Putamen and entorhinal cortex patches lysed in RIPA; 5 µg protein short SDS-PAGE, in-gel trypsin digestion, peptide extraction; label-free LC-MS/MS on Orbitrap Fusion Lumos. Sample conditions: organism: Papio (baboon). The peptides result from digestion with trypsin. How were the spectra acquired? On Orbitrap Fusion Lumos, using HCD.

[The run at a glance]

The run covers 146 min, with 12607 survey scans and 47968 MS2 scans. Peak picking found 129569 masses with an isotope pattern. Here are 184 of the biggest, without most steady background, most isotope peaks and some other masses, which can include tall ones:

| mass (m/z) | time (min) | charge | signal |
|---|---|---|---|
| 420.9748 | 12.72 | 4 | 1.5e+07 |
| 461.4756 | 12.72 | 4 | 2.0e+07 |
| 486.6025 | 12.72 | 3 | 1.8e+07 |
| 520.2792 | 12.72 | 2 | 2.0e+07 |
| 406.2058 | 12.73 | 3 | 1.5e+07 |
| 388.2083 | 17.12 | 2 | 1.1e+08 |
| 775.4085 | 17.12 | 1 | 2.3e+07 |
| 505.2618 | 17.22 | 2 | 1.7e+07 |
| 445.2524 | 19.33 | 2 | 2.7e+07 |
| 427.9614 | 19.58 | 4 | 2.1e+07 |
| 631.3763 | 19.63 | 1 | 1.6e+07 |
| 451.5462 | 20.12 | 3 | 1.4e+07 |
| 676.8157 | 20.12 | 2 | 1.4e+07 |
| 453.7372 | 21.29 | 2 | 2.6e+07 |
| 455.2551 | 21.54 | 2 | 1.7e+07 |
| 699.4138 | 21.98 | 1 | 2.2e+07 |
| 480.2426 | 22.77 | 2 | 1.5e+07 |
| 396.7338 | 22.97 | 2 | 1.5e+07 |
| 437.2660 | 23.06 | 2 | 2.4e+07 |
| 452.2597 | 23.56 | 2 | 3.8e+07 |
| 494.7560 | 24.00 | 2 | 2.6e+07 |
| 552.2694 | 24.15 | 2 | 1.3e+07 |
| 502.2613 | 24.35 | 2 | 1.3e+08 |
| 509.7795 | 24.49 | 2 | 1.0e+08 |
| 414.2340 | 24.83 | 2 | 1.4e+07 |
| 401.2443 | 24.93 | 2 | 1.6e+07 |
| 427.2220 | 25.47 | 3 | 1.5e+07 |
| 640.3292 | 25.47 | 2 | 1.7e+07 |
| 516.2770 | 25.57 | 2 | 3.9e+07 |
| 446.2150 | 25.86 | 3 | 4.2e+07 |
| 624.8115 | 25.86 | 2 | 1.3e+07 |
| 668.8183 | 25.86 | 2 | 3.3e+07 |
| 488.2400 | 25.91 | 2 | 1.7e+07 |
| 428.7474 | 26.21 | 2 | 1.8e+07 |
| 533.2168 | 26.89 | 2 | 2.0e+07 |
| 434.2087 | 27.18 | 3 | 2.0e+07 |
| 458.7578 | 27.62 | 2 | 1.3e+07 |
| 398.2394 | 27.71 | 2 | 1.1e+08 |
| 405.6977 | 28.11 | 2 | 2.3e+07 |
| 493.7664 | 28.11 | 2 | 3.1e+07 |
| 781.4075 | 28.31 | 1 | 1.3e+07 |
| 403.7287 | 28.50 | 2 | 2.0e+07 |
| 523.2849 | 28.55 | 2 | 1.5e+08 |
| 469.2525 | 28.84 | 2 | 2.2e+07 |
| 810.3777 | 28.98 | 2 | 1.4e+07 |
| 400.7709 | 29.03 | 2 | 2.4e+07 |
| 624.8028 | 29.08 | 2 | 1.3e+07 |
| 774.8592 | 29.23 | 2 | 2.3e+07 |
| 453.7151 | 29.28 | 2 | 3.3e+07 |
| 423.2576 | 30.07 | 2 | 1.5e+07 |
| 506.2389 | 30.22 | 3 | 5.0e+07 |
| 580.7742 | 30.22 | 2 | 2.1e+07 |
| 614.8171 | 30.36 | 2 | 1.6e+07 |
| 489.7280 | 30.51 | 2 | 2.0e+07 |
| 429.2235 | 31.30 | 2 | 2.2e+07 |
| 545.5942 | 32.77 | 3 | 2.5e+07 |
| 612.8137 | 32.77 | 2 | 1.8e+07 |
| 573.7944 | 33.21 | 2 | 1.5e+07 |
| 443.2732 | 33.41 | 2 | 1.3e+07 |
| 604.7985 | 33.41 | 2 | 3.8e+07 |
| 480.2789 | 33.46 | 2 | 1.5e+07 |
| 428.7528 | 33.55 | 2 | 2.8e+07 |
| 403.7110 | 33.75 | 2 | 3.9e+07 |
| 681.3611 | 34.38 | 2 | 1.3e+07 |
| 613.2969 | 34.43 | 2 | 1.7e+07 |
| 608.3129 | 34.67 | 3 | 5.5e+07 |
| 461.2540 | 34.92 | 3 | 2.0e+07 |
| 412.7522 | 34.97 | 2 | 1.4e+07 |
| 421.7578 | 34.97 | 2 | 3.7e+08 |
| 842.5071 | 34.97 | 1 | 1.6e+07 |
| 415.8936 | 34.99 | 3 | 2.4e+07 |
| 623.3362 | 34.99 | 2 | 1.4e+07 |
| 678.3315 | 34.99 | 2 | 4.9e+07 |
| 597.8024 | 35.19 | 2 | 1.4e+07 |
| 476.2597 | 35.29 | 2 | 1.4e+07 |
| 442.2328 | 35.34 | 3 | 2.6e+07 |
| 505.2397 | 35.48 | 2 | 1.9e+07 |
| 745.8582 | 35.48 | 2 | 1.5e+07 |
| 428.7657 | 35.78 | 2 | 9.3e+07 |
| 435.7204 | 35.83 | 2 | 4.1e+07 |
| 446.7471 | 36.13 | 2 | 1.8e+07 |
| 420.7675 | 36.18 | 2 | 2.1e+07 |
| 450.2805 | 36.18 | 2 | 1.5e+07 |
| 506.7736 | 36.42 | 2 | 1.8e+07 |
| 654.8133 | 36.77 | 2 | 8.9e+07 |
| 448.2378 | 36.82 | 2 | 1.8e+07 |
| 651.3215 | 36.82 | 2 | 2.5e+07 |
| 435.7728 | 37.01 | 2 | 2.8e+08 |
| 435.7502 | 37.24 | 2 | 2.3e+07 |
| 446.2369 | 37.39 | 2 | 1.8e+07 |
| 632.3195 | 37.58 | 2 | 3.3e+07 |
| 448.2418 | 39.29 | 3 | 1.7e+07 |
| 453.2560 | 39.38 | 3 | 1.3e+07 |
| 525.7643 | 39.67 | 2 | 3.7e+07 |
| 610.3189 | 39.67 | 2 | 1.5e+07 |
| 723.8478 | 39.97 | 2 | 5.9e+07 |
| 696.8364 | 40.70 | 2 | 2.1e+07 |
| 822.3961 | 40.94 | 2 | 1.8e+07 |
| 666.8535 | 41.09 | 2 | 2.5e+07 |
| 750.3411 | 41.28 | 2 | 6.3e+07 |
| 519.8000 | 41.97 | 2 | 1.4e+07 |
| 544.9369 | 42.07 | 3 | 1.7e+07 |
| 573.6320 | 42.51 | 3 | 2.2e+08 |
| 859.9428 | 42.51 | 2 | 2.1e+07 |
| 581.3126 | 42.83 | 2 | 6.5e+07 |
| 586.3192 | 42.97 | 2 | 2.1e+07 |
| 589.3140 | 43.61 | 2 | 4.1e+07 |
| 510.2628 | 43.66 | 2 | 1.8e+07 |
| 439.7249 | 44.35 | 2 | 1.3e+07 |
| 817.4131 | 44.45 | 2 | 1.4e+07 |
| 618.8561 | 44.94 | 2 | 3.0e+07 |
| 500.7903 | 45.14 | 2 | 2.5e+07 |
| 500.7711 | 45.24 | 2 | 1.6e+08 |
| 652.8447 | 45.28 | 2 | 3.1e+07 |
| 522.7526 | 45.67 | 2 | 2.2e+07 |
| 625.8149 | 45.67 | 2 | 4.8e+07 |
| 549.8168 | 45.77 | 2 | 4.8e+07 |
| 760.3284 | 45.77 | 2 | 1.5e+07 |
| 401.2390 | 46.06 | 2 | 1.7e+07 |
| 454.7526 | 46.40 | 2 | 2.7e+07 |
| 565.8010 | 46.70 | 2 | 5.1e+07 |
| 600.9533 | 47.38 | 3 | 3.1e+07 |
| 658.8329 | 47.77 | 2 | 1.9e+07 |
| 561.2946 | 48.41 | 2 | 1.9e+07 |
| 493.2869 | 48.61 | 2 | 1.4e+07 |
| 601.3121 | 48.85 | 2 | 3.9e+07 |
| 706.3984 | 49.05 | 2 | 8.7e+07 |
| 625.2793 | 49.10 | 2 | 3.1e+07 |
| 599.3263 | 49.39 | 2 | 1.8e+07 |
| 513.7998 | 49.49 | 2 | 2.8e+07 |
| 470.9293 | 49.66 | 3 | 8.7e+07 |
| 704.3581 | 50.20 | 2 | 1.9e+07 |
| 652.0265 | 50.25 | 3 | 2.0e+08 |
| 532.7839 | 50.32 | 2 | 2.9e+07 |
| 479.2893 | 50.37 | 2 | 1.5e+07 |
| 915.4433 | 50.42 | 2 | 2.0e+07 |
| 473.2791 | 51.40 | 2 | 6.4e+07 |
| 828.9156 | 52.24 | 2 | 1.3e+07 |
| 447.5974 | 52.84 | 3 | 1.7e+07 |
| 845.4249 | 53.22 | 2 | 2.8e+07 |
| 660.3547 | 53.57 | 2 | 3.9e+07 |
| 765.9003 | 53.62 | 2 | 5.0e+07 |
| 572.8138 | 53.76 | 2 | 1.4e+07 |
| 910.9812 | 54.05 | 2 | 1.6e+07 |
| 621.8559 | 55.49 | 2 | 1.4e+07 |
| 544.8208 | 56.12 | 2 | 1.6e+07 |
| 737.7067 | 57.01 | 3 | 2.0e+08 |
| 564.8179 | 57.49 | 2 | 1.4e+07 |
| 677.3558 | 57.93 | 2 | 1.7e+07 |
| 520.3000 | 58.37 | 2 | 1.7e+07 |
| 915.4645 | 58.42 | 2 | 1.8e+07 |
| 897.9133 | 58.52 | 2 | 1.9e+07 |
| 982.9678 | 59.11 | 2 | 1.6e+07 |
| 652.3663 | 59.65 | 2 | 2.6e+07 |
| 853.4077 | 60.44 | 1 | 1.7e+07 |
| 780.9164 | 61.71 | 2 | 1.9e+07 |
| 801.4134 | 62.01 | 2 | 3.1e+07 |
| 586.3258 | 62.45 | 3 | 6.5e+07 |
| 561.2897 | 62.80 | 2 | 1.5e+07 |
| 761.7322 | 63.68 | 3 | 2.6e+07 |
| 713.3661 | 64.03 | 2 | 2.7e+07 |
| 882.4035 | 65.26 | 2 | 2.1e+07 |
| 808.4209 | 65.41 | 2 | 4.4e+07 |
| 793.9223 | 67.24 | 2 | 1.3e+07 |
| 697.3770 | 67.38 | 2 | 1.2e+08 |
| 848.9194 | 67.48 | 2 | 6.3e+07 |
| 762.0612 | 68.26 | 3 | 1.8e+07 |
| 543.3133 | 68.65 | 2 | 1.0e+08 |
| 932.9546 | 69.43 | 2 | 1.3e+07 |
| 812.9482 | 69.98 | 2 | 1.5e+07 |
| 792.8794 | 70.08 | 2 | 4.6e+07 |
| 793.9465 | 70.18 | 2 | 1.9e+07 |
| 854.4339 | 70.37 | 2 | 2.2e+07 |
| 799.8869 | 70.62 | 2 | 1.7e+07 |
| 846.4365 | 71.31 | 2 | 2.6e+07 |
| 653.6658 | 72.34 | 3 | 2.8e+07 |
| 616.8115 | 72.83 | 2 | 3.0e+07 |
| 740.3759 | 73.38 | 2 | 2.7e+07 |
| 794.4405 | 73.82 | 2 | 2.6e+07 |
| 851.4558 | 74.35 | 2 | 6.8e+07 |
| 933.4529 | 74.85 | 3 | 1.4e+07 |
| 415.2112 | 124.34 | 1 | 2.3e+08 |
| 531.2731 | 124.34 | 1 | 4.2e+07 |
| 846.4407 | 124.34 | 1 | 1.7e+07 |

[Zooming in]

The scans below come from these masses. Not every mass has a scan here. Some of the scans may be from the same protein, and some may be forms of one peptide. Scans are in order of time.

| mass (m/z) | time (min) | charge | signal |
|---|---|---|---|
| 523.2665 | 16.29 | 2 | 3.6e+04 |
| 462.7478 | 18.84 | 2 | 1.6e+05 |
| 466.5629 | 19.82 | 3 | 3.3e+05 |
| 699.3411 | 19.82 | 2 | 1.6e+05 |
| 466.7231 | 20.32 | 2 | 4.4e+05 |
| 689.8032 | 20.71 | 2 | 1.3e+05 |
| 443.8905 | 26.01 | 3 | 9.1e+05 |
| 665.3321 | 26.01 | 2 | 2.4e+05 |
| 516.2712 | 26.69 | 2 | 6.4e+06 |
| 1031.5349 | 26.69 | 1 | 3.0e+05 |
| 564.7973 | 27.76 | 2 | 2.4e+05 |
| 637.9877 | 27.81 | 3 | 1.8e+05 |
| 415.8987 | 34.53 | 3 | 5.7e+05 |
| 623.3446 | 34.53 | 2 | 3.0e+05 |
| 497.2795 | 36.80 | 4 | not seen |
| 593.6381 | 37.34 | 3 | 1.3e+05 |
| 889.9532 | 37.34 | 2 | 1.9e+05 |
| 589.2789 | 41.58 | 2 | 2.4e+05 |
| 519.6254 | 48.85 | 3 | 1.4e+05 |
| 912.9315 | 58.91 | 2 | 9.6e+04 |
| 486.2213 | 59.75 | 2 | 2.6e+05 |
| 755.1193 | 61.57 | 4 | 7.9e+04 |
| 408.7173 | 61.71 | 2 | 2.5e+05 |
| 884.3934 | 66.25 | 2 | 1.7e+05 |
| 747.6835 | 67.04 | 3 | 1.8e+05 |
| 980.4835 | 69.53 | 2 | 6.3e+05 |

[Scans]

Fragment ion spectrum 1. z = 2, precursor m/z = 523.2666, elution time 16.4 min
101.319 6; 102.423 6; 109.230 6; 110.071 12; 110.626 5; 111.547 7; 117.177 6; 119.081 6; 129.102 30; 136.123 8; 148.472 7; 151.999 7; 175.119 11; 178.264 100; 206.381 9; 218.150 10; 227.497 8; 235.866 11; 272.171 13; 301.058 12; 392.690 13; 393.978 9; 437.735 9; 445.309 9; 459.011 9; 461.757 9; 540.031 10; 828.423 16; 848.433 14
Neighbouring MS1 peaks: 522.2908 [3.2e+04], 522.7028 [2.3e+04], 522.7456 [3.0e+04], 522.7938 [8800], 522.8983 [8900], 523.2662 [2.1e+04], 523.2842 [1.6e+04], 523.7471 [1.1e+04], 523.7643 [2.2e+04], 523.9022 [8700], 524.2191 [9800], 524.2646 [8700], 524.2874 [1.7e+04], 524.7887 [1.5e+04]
Annotated peaks: nothing assigned
Putative peptide: unknown

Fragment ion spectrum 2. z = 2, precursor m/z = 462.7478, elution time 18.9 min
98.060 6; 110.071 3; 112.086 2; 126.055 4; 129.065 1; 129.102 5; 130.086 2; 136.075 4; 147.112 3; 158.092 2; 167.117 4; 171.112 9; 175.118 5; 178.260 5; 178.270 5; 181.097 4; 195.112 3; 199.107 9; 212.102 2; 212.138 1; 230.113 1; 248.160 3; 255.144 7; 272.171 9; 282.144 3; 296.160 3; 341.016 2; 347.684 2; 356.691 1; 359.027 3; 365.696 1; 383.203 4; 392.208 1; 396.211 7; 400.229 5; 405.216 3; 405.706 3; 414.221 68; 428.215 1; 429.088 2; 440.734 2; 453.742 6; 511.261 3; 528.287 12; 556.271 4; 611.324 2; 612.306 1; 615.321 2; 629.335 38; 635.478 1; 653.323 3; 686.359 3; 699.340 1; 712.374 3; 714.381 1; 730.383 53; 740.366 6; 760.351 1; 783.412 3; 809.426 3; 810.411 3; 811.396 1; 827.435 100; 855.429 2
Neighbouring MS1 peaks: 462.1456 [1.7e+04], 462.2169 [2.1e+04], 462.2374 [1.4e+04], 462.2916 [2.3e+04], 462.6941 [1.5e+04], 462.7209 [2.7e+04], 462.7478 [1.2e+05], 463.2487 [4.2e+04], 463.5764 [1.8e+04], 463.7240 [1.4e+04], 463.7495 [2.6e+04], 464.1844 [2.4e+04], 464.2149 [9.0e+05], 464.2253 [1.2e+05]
Annotated peaks:
- y1, 175.118
- y2, 272.171
- y5, 612.306
- y6, 740.366
- y7, 811.396
- b4, 428.215
- b5, 556.271
- b6, 653.323
- y1-NH3, 158.092
- y2-NH3, 255.144
- b2-H2O, 167.117
- b3-NH3, 296.160
- precursor-H2O 2+, 453.742
- imm. R-NH3, 112.086
Putative peptide: LAQDQPPR
Estimated confidence: 90%

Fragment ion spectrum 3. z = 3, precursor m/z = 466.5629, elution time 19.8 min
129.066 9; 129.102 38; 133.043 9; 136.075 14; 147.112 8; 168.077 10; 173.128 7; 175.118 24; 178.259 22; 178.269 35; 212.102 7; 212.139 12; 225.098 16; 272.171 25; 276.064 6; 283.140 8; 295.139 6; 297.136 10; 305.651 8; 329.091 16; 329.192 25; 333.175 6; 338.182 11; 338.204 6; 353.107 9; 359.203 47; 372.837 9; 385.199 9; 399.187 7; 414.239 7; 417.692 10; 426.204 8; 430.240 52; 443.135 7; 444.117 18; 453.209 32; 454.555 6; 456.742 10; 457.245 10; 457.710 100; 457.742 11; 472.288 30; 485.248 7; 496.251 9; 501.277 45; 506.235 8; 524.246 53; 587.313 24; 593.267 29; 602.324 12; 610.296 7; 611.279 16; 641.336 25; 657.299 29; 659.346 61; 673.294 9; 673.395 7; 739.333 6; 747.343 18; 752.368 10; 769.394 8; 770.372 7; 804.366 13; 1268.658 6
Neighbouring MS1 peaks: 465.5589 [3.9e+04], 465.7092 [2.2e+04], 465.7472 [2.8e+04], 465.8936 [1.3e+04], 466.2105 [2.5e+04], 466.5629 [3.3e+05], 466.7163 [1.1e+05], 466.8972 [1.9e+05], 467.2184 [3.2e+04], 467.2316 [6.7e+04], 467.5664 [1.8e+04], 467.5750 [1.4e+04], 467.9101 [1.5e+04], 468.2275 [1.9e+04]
Annotated peaks:
- y1, 175.118
- y2, 272.171
- y3, 329.192
- y4, 430.240
- y5, 501.277
- y6, 602.324
- y7, 659.346
- b2, 225.098
- b3, 338.182
- b4, 453.209
- b5, 524.246
- b6, 611.279
- b7, 739.333
- y7-H2O, 641.336
- y8-H2O, 769.394
- y8-NH3, 770.372
- y8-H2O 2+, 385.199
- b5-H2O, 506.235
- b6-H2O, 593.267
- b6-H2O 2+, 297.136
- a5, 496.251
Putative peptide: HSLDASQGTATGPR
Estimated confidence: 99%

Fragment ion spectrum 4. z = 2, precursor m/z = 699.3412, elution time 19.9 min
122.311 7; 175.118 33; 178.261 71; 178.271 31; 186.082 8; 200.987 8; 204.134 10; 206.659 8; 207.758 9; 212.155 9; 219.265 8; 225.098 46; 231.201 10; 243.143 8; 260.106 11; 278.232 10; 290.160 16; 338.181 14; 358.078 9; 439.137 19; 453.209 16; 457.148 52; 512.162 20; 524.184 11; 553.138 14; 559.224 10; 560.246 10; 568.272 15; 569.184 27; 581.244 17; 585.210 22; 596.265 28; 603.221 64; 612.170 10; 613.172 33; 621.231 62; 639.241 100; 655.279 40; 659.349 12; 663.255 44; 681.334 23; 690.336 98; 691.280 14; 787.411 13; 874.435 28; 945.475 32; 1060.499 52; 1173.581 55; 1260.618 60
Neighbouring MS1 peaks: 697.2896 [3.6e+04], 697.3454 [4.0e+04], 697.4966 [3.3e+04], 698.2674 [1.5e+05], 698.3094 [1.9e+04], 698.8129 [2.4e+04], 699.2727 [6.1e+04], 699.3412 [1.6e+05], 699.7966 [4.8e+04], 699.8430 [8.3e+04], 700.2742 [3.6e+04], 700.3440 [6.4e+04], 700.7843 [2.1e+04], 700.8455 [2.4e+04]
Same neutral mass as scan 3, in a different charge state and at about the same time. Shared peaks include that scan's b2, b3, b4, y1 and y7.
Annotated peaks:
- y1, 175.118
- y7, 659.349
- y8, 787.411
- y9, 874.435
- y10, 945.475
- y11, 1060.499
- y12, 1173.581
- y13, 1260.618
- b2, 225.098
- b3, 338.181
- b4, 453.209
- precursor-H2O 2+, 690.336
Putative peptide: HSLDASQGTATGPR
Estimated confidence: 99%

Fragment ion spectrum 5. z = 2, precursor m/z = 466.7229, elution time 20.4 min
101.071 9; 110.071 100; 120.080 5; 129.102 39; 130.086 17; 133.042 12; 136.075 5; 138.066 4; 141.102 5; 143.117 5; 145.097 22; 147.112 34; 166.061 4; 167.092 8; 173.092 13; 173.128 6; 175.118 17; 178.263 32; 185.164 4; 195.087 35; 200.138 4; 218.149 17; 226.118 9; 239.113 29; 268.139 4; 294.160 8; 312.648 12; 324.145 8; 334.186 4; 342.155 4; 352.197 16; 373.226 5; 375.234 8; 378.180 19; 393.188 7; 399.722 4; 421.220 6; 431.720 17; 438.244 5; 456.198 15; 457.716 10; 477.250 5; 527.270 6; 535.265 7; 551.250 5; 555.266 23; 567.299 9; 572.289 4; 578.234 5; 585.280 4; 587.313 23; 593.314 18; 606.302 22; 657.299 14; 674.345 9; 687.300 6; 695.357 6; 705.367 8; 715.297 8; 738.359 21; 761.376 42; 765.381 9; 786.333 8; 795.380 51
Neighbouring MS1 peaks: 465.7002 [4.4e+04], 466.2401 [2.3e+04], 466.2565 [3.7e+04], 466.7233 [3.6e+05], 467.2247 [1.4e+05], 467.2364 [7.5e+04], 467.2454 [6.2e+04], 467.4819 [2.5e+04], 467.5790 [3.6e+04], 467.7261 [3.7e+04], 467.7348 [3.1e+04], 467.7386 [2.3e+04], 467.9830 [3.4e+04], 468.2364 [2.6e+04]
Annotated peaks:
- y1, 147.112
- y2, 218.149
- y3, 378.180
- y4, 477.250
- y6, 738.359
- y7, 795.380
- b2, 195.087
- b3, 342.155
- b4, 456.198
- b5, 555.266
- b6, 715.297
- b7, 786.333
- y1-H2O, 129.102
- y1-NH3, 130.086
- y2-H2O, 200.138
- b3-H2O, 324.145
- a2, 167.092
- a5, 527.270
- a6, 687.300
- precursor-H2O 2+, 457.716
- imm. H, 110.071
- imm. F, 120.080
- imm. C(cam), 133.042
Putative peptide: HGFNVC[Carbamidomethyl]AK
Estimated confidence: 99%

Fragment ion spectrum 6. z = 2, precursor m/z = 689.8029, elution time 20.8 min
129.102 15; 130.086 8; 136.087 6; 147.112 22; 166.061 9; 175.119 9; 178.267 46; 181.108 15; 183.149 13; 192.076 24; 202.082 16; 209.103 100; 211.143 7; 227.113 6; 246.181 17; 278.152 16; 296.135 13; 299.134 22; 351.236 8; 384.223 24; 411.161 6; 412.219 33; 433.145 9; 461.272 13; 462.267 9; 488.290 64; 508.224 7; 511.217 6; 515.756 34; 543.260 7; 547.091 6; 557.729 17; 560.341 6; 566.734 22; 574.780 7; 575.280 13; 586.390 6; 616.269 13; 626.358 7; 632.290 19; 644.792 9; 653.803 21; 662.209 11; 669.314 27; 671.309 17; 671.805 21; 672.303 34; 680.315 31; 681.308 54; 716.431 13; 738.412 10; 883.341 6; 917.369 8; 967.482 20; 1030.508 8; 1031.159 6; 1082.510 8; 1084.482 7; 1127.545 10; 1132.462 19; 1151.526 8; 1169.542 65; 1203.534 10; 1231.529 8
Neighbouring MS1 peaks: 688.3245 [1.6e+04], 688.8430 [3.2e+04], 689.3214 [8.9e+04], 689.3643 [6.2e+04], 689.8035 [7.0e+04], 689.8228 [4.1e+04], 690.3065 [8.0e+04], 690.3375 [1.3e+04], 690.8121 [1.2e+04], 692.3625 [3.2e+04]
Annotated peaks: nothing assigned
Putative peptide: not identified

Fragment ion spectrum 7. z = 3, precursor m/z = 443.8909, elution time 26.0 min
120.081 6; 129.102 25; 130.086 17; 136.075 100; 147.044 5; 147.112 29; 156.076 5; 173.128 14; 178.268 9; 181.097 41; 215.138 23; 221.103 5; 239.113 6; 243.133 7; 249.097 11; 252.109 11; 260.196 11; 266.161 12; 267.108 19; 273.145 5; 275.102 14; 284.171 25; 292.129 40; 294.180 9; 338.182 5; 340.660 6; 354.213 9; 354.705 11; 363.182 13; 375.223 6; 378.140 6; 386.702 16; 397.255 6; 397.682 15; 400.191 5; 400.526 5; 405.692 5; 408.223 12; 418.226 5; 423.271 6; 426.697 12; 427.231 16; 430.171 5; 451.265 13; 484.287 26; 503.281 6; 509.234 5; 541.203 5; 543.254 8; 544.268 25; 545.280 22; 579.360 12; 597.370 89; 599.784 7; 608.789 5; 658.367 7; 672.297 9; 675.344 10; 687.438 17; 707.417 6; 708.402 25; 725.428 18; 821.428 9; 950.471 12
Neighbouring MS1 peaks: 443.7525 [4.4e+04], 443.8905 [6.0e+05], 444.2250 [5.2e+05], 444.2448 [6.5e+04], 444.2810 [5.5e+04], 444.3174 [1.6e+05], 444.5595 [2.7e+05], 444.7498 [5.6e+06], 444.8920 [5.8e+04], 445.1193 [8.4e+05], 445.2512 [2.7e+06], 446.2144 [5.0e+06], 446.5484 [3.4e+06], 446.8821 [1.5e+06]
Annotated peaks:
- y1, 147.112
- y2, 294.180
- y3, 408.223
- y4, 545.280
- y4 2+, 273.145
- y5, 658.367
- y6, 821.428
- y7, 950.471
- y8 2+, 544.268
- y8 3+, 363.182
- y9 2+, 608.789
- b2, 243.133
- b4, 509.234
- b5, 672.297
- y1-H2O, 129.102
- y1-NH3, 130.086
- y9-H2O 2+, 599.784
- a2, 215.138
- internal-HEY, 430.171
- internal-HEYI, 543.254
- imm. F, 120.081
- imm. Y, 136.075
Putative peptide: LEHEYIHNFK
Estimated confidence: 99%
Probable second peptide in the scan: YQLSIHK [z=2] - y2 284.171, b2 292.129, y3 397.255, y4 484.287, y5 597.370, y6 725.428

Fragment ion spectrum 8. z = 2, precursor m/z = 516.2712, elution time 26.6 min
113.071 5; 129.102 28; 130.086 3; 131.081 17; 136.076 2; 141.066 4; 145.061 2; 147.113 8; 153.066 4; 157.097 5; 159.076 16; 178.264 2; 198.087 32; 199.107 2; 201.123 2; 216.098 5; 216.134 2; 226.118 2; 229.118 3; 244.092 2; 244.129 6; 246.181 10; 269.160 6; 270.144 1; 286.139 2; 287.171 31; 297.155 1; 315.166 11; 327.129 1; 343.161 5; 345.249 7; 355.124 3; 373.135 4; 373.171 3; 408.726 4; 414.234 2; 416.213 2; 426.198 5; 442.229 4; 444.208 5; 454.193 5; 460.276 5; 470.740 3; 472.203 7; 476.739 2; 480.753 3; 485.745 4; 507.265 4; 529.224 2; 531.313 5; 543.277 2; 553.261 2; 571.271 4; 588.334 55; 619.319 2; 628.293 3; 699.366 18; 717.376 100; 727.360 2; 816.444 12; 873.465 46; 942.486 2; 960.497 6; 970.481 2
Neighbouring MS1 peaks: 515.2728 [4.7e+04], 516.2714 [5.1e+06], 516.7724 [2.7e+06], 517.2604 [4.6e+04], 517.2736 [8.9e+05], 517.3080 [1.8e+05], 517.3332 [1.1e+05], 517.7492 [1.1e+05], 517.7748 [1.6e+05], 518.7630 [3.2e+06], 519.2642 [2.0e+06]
Annotated peaks:
- y1, 147.113
- y2, 246.181
- y3, 345.249
- y4, 460.276
- y5, 531.313
- y6, 588.334
- y7, 717.376
- y8, 816.444
- y8 2+, 408.726
- y9, 873.465
- y10, 960.497
- y10 2+, 480.753
- b2, 159.076
- b3, 216.098
- b4, 315.166
- b5, 444.208
- y1-H2O, 129.102
- y1-NH3, 130.086
- y7-H2O, 699.366
- y10-H2O, 942.486
- b2-H2O, 141.066
- b3-H2O, 198.087
- b4-H2O, 297.155
- b5-H2O, 426.198
- a2, 131.081
- a4, 287.171
- a5, 416.213
- precursor-H2O 2+, 507.265
- internal-SG, 145.061
- internal-GV, 157.097
- internal-VE-CO, 201.123
- internal-SGV-H2O, 226.118
- internal-VE, 229.118
- internal-GAD, 244.092
- internal-SGV, 244.129
- internal-GVE, 286.139
- internal-GVEG, 343.161
- internal-EGAD, 373.135
- internal-SGVE, 373.171
Putative peptide: ASGVEGADVVK
Estimated confidence: 99%

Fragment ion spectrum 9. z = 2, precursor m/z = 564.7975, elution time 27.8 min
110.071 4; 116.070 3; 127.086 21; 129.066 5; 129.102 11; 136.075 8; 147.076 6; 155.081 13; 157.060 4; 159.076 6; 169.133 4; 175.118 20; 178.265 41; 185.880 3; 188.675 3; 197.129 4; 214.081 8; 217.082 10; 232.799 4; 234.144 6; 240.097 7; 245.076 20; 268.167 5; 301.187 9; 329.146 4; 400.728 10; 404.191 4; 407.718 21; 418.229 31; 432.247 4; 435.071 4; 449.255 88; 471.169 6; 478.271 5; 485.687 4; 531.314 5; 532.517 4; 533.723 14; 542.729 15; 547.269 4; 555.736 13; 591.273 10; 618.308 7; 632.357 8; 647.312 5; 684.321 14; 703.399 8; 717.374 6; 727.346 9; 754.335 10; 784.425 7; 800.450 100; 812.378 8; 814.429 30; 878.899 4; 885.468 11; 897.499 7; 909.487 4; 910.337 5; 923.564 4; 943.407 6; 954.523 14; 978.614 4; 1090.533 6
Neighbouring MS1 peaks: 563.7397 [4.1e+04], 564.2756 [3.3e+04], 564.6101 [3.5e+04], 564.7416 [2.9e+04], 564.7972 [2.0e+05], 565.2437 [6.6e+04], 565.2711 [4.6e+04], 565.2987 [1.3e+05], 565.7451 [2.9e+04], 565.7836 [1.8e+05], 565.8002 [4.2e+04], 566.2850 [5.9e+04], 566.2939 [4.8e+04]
Annotated peaks:
- y2, 234.144
- y4, 418.229
- y5, 531.314
- y6, 632.357
- y7, 703.399
- y8, 800.450
- y8 2+, 400.728
- y9, 897.499
- y9 2+, 449.255
- y10, 954.523
- b4, 329.146
- y1-H2O, 129.102
- b2-H2O, 157.060
- b3-H2O, 214.081
- a2, 147.076
Putative peptide: SSGPPATLPSSK
Estimated confidence: 99%
Probable second peptide in the scan: DEAPVADGVEK [z=2] - b2 245.076, y4 432.247, y5 547.269, y6 618.308, y7 717.374, y8 814.429, y9 885.468

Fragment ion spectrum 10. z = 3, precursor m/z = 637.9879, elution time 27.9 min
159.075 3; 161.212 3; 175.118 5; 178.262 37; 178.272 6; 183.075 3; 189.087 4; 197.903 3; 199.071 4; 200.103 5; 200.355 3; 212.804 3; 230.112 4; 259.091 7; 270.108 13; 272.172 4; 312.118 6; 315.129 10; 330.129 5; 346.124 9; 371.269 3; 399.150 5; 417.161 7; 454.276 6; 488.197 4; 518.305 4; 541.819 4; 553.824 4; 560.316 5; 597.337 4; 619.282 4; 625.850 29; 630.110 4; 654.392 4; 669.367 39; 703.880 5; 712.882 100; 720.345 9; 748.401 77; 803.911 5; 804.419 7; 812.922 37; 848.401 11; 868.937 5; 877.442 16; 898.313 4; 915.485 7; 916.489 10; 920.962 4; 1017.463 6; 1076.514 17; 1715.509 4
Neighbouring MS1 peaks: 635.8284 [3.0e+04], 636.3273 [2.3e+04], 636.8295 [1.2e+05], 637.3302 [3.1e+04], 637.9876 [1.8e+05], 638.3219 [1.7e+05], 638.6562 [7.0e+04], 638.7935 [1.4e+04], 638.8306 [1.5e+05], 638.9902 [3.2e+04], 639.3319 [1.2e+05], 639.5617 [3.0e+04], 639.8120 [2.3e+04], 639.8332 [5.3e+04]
Annotated peaks:
- y1, 175.118
- y6, 654.392
- y8 2+, 454.276
- y9 2+, 518.305
- y10 2+, 553.824
- y11 2+, 597.337
- y12 2+, 625.850
- y13 2+, 669.367
- y14 2+, 712.882
- y15 2+, 748.401
- y16 2+, 812.922
- y17 2+, 877.442
- y18 2+, 920.962
- b2, 159.075
- b4, 417.161
- b5, 488.197
- y14-H2O 2+, 703.880
- y16-H2O 2+, 803.911
- y17-NH3 2+, 868.937
- b3-H2O, 270.108
- b4-H2O, 399.150
- internal-EE, 259.091
- internal-EEA-H2O, 312.118
- internal-EEA, 330.129
- internal-SEE, 346.124
- y16-H2O 2+ M+1, 804.419
Putative peptide: ASEEASSGSAQPRPPSVVR
Estimated confidence: 99%
Probable second peptide in the scan: AQDIQC[Carbamidomethyl]GLQSR [z=2] - b2 200.103, b3 315.129, y5 560.316, y6 720.345, y7 848.401, y9 1076.514

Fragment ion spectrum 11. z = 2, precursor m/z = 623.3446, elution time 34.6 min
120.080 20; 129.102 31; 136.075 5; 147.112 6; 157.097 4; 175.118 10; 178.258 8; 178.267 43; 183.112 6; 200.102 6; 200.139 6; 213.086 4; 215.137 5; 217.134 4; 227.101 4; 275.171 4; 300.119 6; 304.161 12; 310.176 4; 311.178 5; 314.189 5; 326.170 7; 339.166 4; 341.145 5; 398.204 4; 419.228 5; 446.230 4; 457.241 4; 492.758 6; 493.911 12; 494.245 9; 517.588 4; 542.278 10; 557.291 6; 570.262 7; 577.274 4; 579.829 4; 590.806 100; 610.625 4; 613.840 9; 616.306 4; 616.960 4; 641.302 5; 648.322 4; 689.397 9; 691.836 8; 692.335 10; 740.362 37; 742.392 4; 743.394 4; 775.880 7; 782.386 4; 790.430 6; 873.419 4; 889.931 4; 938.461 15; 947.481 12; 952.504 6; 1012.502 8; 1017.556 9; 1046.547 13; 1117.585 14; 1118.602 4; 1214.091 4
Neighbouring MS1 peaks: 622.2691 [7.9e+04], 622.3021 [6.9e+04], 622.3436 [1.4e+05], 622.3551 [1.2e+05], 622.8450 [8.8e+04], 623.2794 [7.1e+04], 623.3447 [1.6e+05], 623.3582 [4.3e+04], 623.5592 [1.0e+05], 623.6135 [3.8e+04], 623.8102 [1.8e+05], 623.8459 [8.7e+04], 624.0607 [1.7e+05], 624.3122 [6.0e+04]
Annotated peaks:
- y1, 147.112
- y6, 689.397
- y8, 947.481
- y9, 1046.547
- y10, 1117.585
- b2, 200.139
- b5, 557.291
- b9, 952.504
- y1-H2O, 129.102
- b2-NH3, 183.112
- imm. F, 120.080
Putative peptide: KAVEEPLNAFK
Estimated confidence: 99%

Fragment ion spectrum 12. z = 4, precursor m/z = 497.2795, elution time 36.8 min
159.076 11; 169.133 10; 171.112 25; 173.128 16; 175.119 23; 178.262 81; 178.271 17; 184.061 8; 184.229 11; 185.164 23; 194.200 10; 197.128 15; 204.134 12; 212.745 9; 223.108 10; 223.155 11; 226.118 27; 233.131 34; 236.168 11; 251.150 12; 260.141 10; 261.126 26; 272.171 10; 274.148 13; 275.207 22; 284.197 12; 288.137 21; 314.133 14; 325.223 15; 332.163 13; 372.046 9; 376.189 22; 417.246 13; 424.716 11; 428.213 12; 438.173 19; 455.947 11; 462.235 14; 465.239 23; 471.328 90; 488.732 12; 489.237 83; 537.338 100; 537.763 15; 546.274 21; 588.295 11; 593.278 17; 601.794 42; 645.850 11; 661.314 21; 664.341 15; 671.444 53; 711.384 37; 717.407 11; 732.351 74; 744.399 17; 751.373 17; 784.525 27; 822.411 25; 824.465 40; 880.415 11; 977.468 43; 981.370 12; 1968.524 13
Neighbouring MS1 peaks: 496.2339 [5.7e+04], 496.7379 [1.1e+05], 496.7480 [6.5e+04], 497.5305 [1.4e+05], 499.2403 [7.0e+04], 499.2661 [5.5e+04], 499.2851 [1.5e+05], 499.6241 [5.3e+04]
Annotated peaks:
- y2, 275.207
- y4, 471.328
- y4 2+, 236.168
- y6, 671.444
- y7, 784.525
- b3, 314.133
- b6, 664.341
- b7, 751.373
- b7 2+, 376.189
- b8 2+, 424.716
- b9, 977.468
- b9 2+, 489.237
- b10 2+, 537.763
- b11 2+, 601.794
- y5-NH3 2+, 284.197
- b11-NH3 2+, 593.278
- internal-PVK, 325.223
Putative peptide: PSEPRPSPEPQISIPVKK
Estimated confidence: 99%

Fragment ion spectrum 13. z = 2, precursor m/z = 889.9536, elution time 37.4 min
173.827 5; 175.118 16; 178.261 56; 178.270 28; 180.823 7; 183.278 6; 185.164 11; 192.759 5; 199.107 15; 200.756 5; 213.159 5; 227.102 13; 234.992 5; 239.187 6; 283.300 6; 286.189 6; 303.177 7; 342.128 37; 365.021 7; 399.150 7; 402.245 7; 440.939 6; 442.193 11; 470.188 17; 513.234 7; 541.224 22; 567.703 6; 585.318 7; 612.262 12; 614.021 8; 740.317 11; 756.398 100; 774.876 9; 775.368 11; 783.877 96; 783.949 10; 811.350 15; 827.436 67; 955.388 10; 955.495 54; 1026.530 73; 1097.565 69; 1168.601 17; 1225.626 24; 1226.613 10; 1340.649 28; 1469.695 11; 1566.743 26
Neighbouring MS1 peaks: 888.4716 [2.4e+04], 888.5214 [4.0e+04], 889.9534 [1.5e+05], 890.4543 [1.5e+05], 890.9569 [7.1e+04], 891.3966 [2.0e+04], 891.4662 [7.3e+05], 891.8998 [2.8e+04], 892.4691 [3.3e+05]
Annotated peaks:
- y1, 175.118
- y2, 303.177
- y3, 402.245
- y6, 756.398
- y7, 827.436
- y8, 955.495
- y9, 1026.530
- y10, 1097.565
- y11, 1168.601
- y12, 1225.626
- y13, 1340.649
- y14, 1469.695
- y15, 1566.743
- y15 2+, 783.877
- b2, 213.159
- y15-H2O 2+, 774.876
- y15-NH3 2+, 775.368
- a2, 185.164
- internal-PE-CO, 199.107
- internal-PE, 227.102
- internal-PED, 342.128
- internal-PEDG, 399.150
- internal-PEDGA, 470.188
- internal-PEDGAA, 541.224
Putative peptide: VIPEDGAAAQAPEQVQR
Estimated confidence: 99%

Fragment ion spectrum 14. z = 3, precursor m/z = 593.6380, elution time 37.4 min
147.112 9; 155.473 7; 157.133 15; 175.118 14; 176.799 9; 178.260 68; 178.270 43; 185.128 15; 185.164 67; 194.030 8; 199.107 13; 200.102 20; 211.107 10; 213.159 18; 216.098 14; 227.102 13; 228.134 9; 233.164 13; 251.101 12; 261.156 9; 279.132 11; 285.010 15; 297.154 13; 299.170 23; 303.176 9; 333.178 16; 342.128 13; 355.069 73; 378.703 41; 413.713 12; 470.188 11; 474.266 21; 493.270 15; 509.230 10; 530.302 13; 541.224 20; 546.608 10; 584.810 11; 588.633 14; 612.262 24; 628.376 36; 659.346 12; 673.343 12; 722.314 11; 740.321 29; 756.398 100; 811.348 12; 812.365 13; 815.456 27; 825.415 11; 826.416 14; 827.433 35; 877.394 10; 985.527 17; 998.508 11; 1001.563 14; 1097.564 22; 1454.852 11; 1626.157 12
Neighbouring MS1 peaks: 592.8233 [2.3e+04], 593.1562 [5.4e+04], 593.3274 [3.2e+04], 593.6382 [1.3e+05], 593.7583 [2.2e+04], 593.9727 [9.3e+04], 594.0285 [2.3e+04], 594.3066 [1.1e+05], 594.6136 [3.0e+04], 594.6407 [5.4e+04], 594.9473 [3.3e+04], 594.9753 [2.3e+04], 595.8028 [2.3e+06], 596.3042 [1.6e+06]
Same neutral mass as scan 13, in a different charge state and at about the same time. Shared peaks include scan 13's b2, y1, y2, y6, y7 and y10.
Annotated peaks:
- y1, 175.118
- y2, 303.176
- y4, 530.302
- y5, 659.346
- y6, 756.398
- y6 2+, 378.703
- y7, 827.433
- y10, 1097.564
- y11 2+, 584.810
- b2, 213.159
- a2, 185.164
- internal-GAA, 200.102
- internal-QAP, 297.154
- internal-PED, 342.128
- internal-PEDGA, 470.188
- internal-PEDGAA, 541.224
Putative peptide: VIPEDGAAAQAPEQVQR
Estimated confidence: 99%

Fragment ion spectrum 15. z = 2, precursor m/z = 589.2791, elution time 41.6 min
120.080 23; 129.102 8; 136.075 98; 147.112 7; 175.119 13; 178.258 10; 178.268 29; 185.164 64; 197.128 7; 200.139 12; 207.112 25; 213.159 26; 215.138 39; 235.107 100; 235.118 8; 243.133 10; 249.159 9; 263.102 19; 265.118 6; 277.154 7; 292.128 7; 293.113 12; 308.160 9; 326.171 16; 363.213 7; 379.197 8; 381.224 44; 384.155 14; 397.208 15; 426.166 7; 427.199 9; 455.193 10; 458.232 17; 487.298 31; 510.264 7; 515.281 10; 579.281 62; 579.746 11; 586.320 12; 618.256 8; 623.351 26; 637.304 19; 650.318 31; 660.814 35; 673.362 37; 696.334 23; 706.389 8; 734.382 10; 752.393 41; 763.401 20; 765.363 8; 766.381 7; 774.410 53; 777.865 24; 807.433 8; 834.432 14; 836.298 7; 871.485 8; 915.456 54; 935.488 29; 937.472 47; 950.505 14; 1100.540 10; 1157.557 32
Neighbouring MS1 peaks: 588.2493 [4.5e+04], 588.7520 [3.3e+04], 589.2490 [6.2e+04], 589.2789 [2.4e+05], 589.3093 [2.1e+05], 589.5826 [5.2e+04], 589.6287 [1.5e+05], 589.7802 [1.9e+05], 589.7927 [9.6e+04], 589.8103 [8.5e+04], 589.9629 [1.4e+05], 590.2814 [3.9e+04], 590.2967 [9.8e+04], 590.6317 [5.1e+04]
Annotated peaks:
- y1, 147.112
- y3, 381.224
- y4, 510.264
- y5, 623.351
- y6, 752.393
- y7, 915.456
- y7 2+, 458.232
- b2, 263.102
- b3, 426.166
- y1-H2O, 129.102
- y3-H2O, 363.213
- y6-H2O, 734.382
- a2, 235.107
- imm. F, 120.080
- imm. Y, 136.075
Putative peptide: DFYELEPHK
Estimated confidence: 99%
Probable second peptide in the scan: VLYAYGYYTGEPSKR [z=3] - y1 175.119, b2 213.159, y4 487.298, y6 673.362, y7 774.410, y8 937.472, y9 1100.540, y10 1157.557

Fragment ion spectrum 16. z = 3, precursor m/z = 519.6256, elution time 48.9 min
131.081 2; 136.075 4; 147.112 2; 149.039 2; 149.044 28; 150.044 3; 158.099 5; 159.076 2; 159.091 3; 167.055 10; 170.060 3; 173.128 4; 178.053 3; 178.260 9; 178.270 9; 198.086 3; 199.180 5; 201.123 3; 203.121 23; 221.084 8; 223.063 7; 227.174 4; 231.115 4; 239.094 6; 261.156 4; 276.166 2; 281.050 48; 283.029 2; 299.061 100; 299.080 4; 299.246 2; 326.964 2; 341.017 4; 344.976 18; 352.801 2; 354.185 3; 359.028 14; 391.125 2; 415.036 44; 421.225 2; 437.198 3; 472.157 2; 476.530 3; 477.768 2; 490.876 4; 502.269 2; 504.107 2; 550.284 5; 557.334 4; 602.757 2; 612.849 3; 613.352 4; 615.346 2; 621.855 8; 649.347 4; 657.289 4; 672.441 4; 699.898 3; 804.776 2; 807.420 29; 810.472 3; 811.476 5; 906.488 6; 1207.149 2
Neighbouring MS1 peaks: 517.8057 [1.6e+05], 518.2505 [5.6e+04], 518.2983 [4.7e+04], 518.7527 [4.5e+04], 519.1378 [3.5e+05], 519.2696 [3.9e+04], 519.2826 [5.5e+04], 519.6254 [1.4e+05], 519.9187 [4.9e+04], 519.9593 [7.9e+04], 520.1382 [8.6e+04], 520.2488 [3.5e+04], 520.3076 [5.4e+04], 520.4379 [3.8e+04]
Annotated peaks:
- y1, 147.112
- y2, 261.156
- y2 2+, 131.081
- y5, 672.441
- y10 2+, 557.334
- y11 2+, 621.855
- y13 2+, 699.898
- b2, 159.076
- y11-H2O 2+, 612.849
- b3-H2O, 198.086
- y11-H2O 2+ M+1, 613.352
Putative peptide: ASGVEGADVVK[Carbamidomethyl]LLNK
Estimated confidence: 40%

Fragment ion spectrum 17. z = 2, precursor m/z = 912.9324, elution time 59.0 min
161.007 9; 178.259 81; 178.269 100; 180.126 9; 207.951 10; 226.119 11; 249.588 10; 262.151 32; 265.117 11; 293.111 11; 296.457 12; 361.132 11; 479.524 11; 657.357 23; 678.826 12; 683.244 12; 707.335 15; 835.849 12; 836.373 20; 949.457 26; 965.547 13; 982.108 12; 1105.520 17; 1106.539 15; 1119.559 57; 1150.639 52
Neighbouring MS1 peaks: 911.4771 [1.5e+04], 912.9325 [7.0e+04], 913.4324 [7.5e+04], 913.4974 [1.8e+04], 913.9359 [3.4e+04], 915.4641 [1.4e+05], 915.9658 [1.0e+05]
Annotated peaks:
- y2, 262.151
- y7, 707.335
- y8, 836.373
- y9, 949.457
- y11, 1119.559
- b2, 293.111
- a2, 265.117
Putative peptide: YEEGNLGLLESSVGDSR
Estimated confidence: 90%

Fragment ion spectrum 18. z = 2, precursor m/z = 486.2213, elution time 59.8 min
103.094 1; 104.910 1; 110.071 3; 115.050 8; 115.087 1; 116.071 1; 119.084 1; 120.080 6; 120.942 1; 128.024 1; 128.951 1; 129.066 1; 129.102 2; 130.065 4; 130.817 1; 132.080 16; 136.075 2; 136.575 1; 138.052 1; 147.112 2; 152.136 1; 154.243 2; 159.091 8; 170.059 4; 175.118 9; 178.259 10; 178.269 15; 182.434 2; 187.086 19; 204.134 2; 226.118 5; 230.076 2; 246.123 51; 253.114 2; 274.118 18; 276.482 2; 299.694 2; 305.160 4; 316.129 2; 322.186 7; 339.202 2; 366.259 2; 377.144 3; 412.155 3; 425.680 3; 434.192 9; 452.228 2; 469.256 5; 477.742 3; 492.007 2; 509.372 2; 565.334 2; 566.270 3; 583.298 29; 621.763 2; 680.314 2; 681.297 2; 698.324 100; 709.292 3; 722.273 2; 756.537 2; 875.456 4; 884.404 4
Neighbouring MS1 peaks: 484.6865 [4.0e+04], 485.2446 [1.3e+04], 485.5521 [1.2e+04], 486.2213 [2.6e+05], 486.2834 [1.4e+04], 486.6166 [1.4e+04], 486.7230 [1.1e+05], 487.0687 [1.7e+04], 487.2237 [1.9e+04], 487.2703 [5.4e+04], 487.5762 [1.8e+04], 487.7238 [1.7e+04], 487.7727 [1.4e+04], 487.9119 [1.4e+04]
Annotated peaks:
- y1, 175.118
- y2, 322.186
- y3, 469.256
- y4, 583.298
- y5, 698.324
- y6, 884.404
- b2, 274.118
- y2-NH3, 305.160
- y3-NH3, 452.228
- y4-NH3, 566.270
- y5-H2O, 680.314
- y5-NH3, 681.297
- y6-NH3 2+, 434.192
- a2, 246.123
- internal-DN, 230.076
- internal-DNF, 377.144
- imm. F, 120.080
- imm. W, 159.091
Putative peptide: SWDNFFR
Estimated confidence: 99%

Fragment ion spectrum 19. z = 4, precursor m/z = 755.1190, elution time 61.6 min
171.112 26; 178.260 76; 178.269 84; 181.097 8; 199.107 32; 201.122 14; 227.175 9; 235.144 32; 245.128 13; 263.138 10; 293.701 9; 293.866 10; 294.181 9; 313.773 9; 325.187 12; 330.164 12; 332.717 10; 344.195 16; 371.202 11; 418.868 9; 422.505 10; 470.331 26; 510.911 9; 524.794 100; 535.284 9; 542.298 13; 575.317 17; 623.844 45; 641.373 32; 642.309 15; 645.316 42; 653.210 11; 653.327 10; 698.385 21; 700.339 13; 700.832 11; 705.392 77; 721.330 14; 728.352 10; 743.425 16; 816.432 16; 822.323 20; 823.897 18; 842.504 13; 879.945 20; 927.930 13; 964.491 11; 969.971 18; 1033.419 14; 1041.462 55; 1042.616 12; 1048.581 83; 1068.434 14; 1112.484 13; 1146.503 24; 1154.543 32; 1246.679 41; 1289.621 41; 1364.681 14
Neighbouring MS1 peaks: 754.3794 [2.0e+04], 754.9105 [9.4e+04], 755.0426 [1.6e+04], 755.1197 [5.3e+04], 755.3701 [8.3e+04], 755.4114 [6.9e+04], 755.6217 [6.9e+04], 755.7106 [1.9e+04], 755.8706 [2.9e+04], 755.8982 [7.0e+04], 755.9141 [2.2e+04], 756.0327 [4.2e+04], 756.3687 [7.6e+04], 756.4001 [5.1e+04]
Annotated peaks:
- y3, 371.202
- y6, 728.352
- y8, 964.491
- y12, 1289.621
- y12 2+, 645.316
- y16 2+, 879.945
- b8, 822.323
- b10, 1033.419
- b11, 1146.503
- y13-H2O 2+, 700.339
- y13-NH3 2+, 700.832
Putative peptide: DTGEGYQAPNIILDIQPGGNHVIEDSHK
Estimated confidence: 90%

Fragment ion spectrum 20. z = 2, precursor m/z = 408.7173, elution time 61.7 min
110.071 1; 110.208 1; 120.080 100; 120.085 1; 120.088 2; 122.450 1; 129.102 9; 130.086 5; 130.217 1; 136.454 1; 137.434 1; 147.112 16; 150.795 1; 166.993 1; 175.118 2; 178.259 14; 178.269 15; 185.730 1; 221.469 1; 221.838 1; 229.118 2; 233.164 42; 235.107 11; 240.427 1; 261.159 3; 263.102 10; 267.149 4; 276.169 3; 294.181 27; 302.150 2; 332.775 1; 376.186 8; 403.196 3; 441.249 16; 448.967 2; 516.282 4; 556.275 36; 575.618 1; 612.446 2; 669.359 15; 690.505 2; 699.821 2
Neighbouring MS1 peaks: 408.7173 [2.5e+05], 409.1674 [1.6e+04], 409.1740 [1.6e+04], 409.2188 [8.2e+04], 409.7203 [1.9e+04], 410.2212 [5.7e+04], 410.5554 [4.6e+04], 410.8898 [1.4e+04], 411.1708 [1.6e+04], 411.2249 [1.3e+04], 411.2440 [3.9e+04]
Annotated peaks: nothing assigned
Putative peptide: none found

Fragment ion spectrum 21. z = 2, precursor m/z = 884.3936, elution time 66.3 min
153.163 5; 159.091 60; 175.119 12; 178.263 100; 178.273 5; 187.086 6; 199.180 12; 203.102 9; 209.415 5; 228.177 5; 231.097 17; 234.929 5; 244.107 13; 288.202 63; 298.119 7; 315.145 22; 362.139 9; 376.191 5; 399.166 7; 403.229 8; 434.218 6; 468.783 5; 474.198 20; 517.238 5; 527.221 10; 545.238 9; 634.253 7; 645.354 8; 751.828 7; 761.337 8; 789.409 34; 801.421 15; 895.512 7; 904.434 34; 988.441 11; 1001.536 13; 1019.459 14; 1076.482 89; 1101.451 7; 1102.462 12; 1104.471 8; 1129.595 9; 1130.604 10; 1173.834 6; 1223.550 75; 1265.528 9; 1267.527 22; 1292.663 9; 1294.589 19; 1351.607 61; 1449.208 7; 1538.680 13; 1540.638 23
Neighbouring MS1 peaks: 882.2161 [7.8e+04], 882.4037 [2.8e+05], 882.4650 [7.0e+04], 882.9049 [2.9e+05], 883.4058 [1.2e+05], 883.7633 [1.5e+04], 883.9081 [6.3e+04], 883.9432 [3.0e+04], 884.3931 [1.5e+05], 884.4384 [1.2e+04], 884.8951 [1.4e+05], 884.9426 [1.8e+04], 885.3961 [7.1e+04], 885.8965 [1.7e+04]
Annotated peaks:
- y1, 175.119
- y2, 288.202
- y3, 403.229
- y5, 645.354
- y7, 789.409
- y8, 904.434
- y9, 1019.459
- y10, 1076.482
- y11, 1223.550
- y12, 1294.589
- y13, 1351.607
- b2, 231.097
- b4, 474.198
- b5, 545.238
- b3-H2O, 399.166
- b5-H2O, 527.221
- a2, 203.102
- a5, 517.238
- internal-WG, 244.107
- internal-WGA, 315.145
- imm. W, 159.091
Putative peptide: TEWGAFGDDGSLEDIR
Estimated confidence: 99%

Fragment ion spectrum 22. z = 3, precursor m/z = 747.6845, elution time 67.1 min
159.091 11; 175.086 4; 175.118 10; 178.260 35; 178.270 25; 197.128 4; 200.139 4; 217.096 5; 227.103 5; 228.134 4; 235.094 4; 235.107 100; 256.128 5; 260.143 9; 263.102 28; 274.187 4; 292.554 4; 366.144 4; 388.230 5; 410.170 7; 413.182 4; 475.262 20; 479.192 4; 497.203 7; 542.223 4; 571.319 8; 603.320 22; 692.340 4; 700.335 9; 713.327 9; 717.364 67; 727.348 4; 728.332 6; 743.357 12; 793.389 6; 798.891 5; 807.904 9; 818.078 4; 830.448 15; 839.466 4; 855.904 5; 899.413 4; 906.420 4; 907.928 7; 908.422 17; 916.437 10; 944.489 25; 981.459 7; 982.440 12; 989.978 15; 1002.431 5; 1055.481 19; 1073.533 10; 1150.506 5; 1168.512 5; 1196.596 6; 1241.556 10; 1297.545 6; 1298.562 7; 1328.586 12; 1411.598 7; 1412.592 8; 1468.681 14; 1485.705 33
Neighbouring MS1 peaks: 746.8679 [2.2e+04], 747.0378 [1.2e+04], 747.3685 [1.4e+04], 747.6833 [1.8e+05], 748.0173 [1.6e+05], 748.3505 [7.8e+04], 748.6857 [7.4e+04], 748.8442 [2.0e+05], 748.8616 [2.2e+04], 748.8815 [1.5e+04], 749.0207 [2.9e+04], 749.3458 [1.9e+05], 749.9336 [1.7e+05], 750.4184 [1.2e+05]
Annotated peaks:
- y1, 175.118
- y2, 274.187
- y3, 388.230
- y4, 475.262
- y5, 603.320
- y6, 717.364
- y7, 830.448
- y8, 944.489
- y9, 1073.533
- y12, 1485.705
- y12 2+, 743.357
- y15 2+, 916.437
- y16 2+, 989.978
- b2, 263.102
- b3, 410.170
- b4, 497.203
- b8, 982.440
- b9, 1168.512
- b10, 1297.545
- b11, 1411.598
- y6-NH3, 700.335
- y12-NH3, 1468.681
- y13-NH3 2+, 798.891
- y15-NH3 2+, 907.928
- y16-NH3 2+, 981.459
- b4-H2O, 479.192
- b9-H2O, 1150.506
- a2, 235.107
- internal-NL-CO, 200.139
- internal-PE, 227.103
- internal-NL, 228.134
- internal-MK, 260.143
- internal-PEW, 413.182
- internal-PEWE, 542.223
- imm. W, 159.091
- b11 M+1, 1412.592
Putative peptide: DFFSMKPEWENLNQSNVR
Estimated confidence: 99%

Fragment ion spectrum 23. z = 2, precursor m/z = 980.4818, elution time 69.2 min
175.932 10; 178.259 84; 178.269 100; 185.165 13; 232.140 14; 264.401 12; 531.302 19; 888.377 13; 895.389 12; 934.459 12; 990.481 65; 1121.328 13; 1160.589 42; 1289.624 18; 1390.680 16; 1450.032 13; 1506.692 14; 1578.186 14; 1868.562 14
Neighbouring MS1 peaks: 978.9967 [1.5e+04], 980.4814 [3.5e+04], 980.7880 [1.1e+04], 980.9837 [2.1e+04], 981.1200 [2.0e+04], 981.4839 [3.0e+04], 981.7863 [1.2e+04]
Annotated peaks:
- y2, 232.140
- y4, 531.302
- y8, 990.481
- y10, 1160.589
- y11, 1289.624
- y12, 1390.680
- a2, 185.165
Putative peptide: LVNQDTEGIGEIC[Carbamidomethyl]LWGR
Estimated confidence: 90%

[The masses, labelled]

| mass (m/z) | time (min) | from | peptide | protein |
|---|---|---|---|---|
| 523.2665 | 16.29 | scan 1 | unassigned | - |
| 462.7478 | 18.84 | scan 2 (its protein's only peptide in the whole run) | LAQDQPPR | Uncharacterized protein (A0A8I5R2S3) (rests on one peptide) |
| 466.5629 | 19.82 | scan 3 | HSLDASQGTATGPR | PDHX |
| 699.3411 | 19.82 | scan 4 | HSLDASQGTATGPR | PDHX |
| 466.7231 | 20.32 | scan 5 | HGFNVC[Carbamidomethyl]AK | SLC12A5 |
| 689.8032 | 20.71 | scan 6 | unassigned | - |
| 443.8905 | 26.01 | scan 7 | LEHEYIHNFK | MAPRE3 |
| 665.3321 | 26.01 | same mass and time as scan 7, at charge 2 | LEHEYIHNFK | MAPRE3 |
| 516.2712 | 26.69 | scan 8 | ASGVEGADVVK | HK1 |
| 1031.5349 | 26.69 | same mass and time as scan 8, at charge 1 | ASGVEGADVVK | HK1 |
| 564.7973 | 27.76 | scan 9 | SSGPPATLPSSK | OGDHL |
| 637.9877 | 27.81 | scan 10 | ASEEASSGSAQPRPPSVVR | OGDHL |
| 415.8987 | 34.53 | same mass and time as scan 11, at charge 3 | KAVEEPLNAFK | CD47 |
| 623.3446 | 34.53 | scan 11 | KAVEEPLNAFK | CD47 |
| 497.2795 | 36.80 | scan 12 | PSEPRPSPEPQISIPVKK | PDHX |
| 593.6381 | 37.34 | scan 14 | VIPEDGAAAQAPEQVQR | OGDHL |
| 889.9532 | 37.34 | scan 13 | VIPEDGAAAQAPEQVQR | OGDHL |
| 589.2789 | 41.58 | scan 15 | DFYELEPHK | PYGM |
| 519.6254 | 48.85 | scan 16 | ASGVEGADVVK[Carbamidomethyl]LLNK (only a guess) | HK1, if the peptide is right |
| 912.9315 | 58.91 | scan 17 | YEEGNLGLLESSVGDSR | SETD3 |
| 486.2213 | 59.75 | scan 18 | SWDNFFR | OGDHL |
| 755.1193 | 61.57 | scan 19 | DTGEGYQAPNIILDIQPGGNHVIEDSHK | PREPL |
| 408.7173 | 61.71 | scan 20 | unassigned | - |
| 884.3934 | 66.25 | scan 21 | TEWGAFGDDGSLEDIR | HK1 |
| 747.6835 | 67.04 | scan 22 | DFFSMKPEWENLNQSNVR | SLC12A5 |
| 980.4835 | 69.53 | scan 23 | LVNQDTEGIGEIC[Carbamidomethyl]LWGR | ACSBG1 |

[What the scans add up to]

- Scans 3, 4 and 12: 2 peptides of Dihydrolipoamide acetyltransferase component of pyruvate dehydrogenase complex (PDHX, A0A096MMB9, Papio anubis). These scans cover residues 156-173 and 195-208 of its 501 residues.
- Scans 5 and 22: 2 peptides of Solute carrier family 12 member 5 (SLC12A5, A0A2I3LVB6, Papio anubis). These scans cover residues 320-327 and 1054-1071 of its 1139 residues.
- Scans 8 and 21: 2 peptides of hexokinase (HK1, A0A096P4Z4, Papio anubis). These scans cover residues 177-187 and 259-274 of its 917 residues. Scan 16 may belong here too.
- Scans 9, 10, 13, 14 and 18: 4 peptides of 2-oxoglutarate dehydrogenase-like, mitochondrial (OGDHL, A0A2I3MP74, Papio anubis). These scans cover residues 60-71, 96-102, 104-122 and 897-913 of its 1037 residues.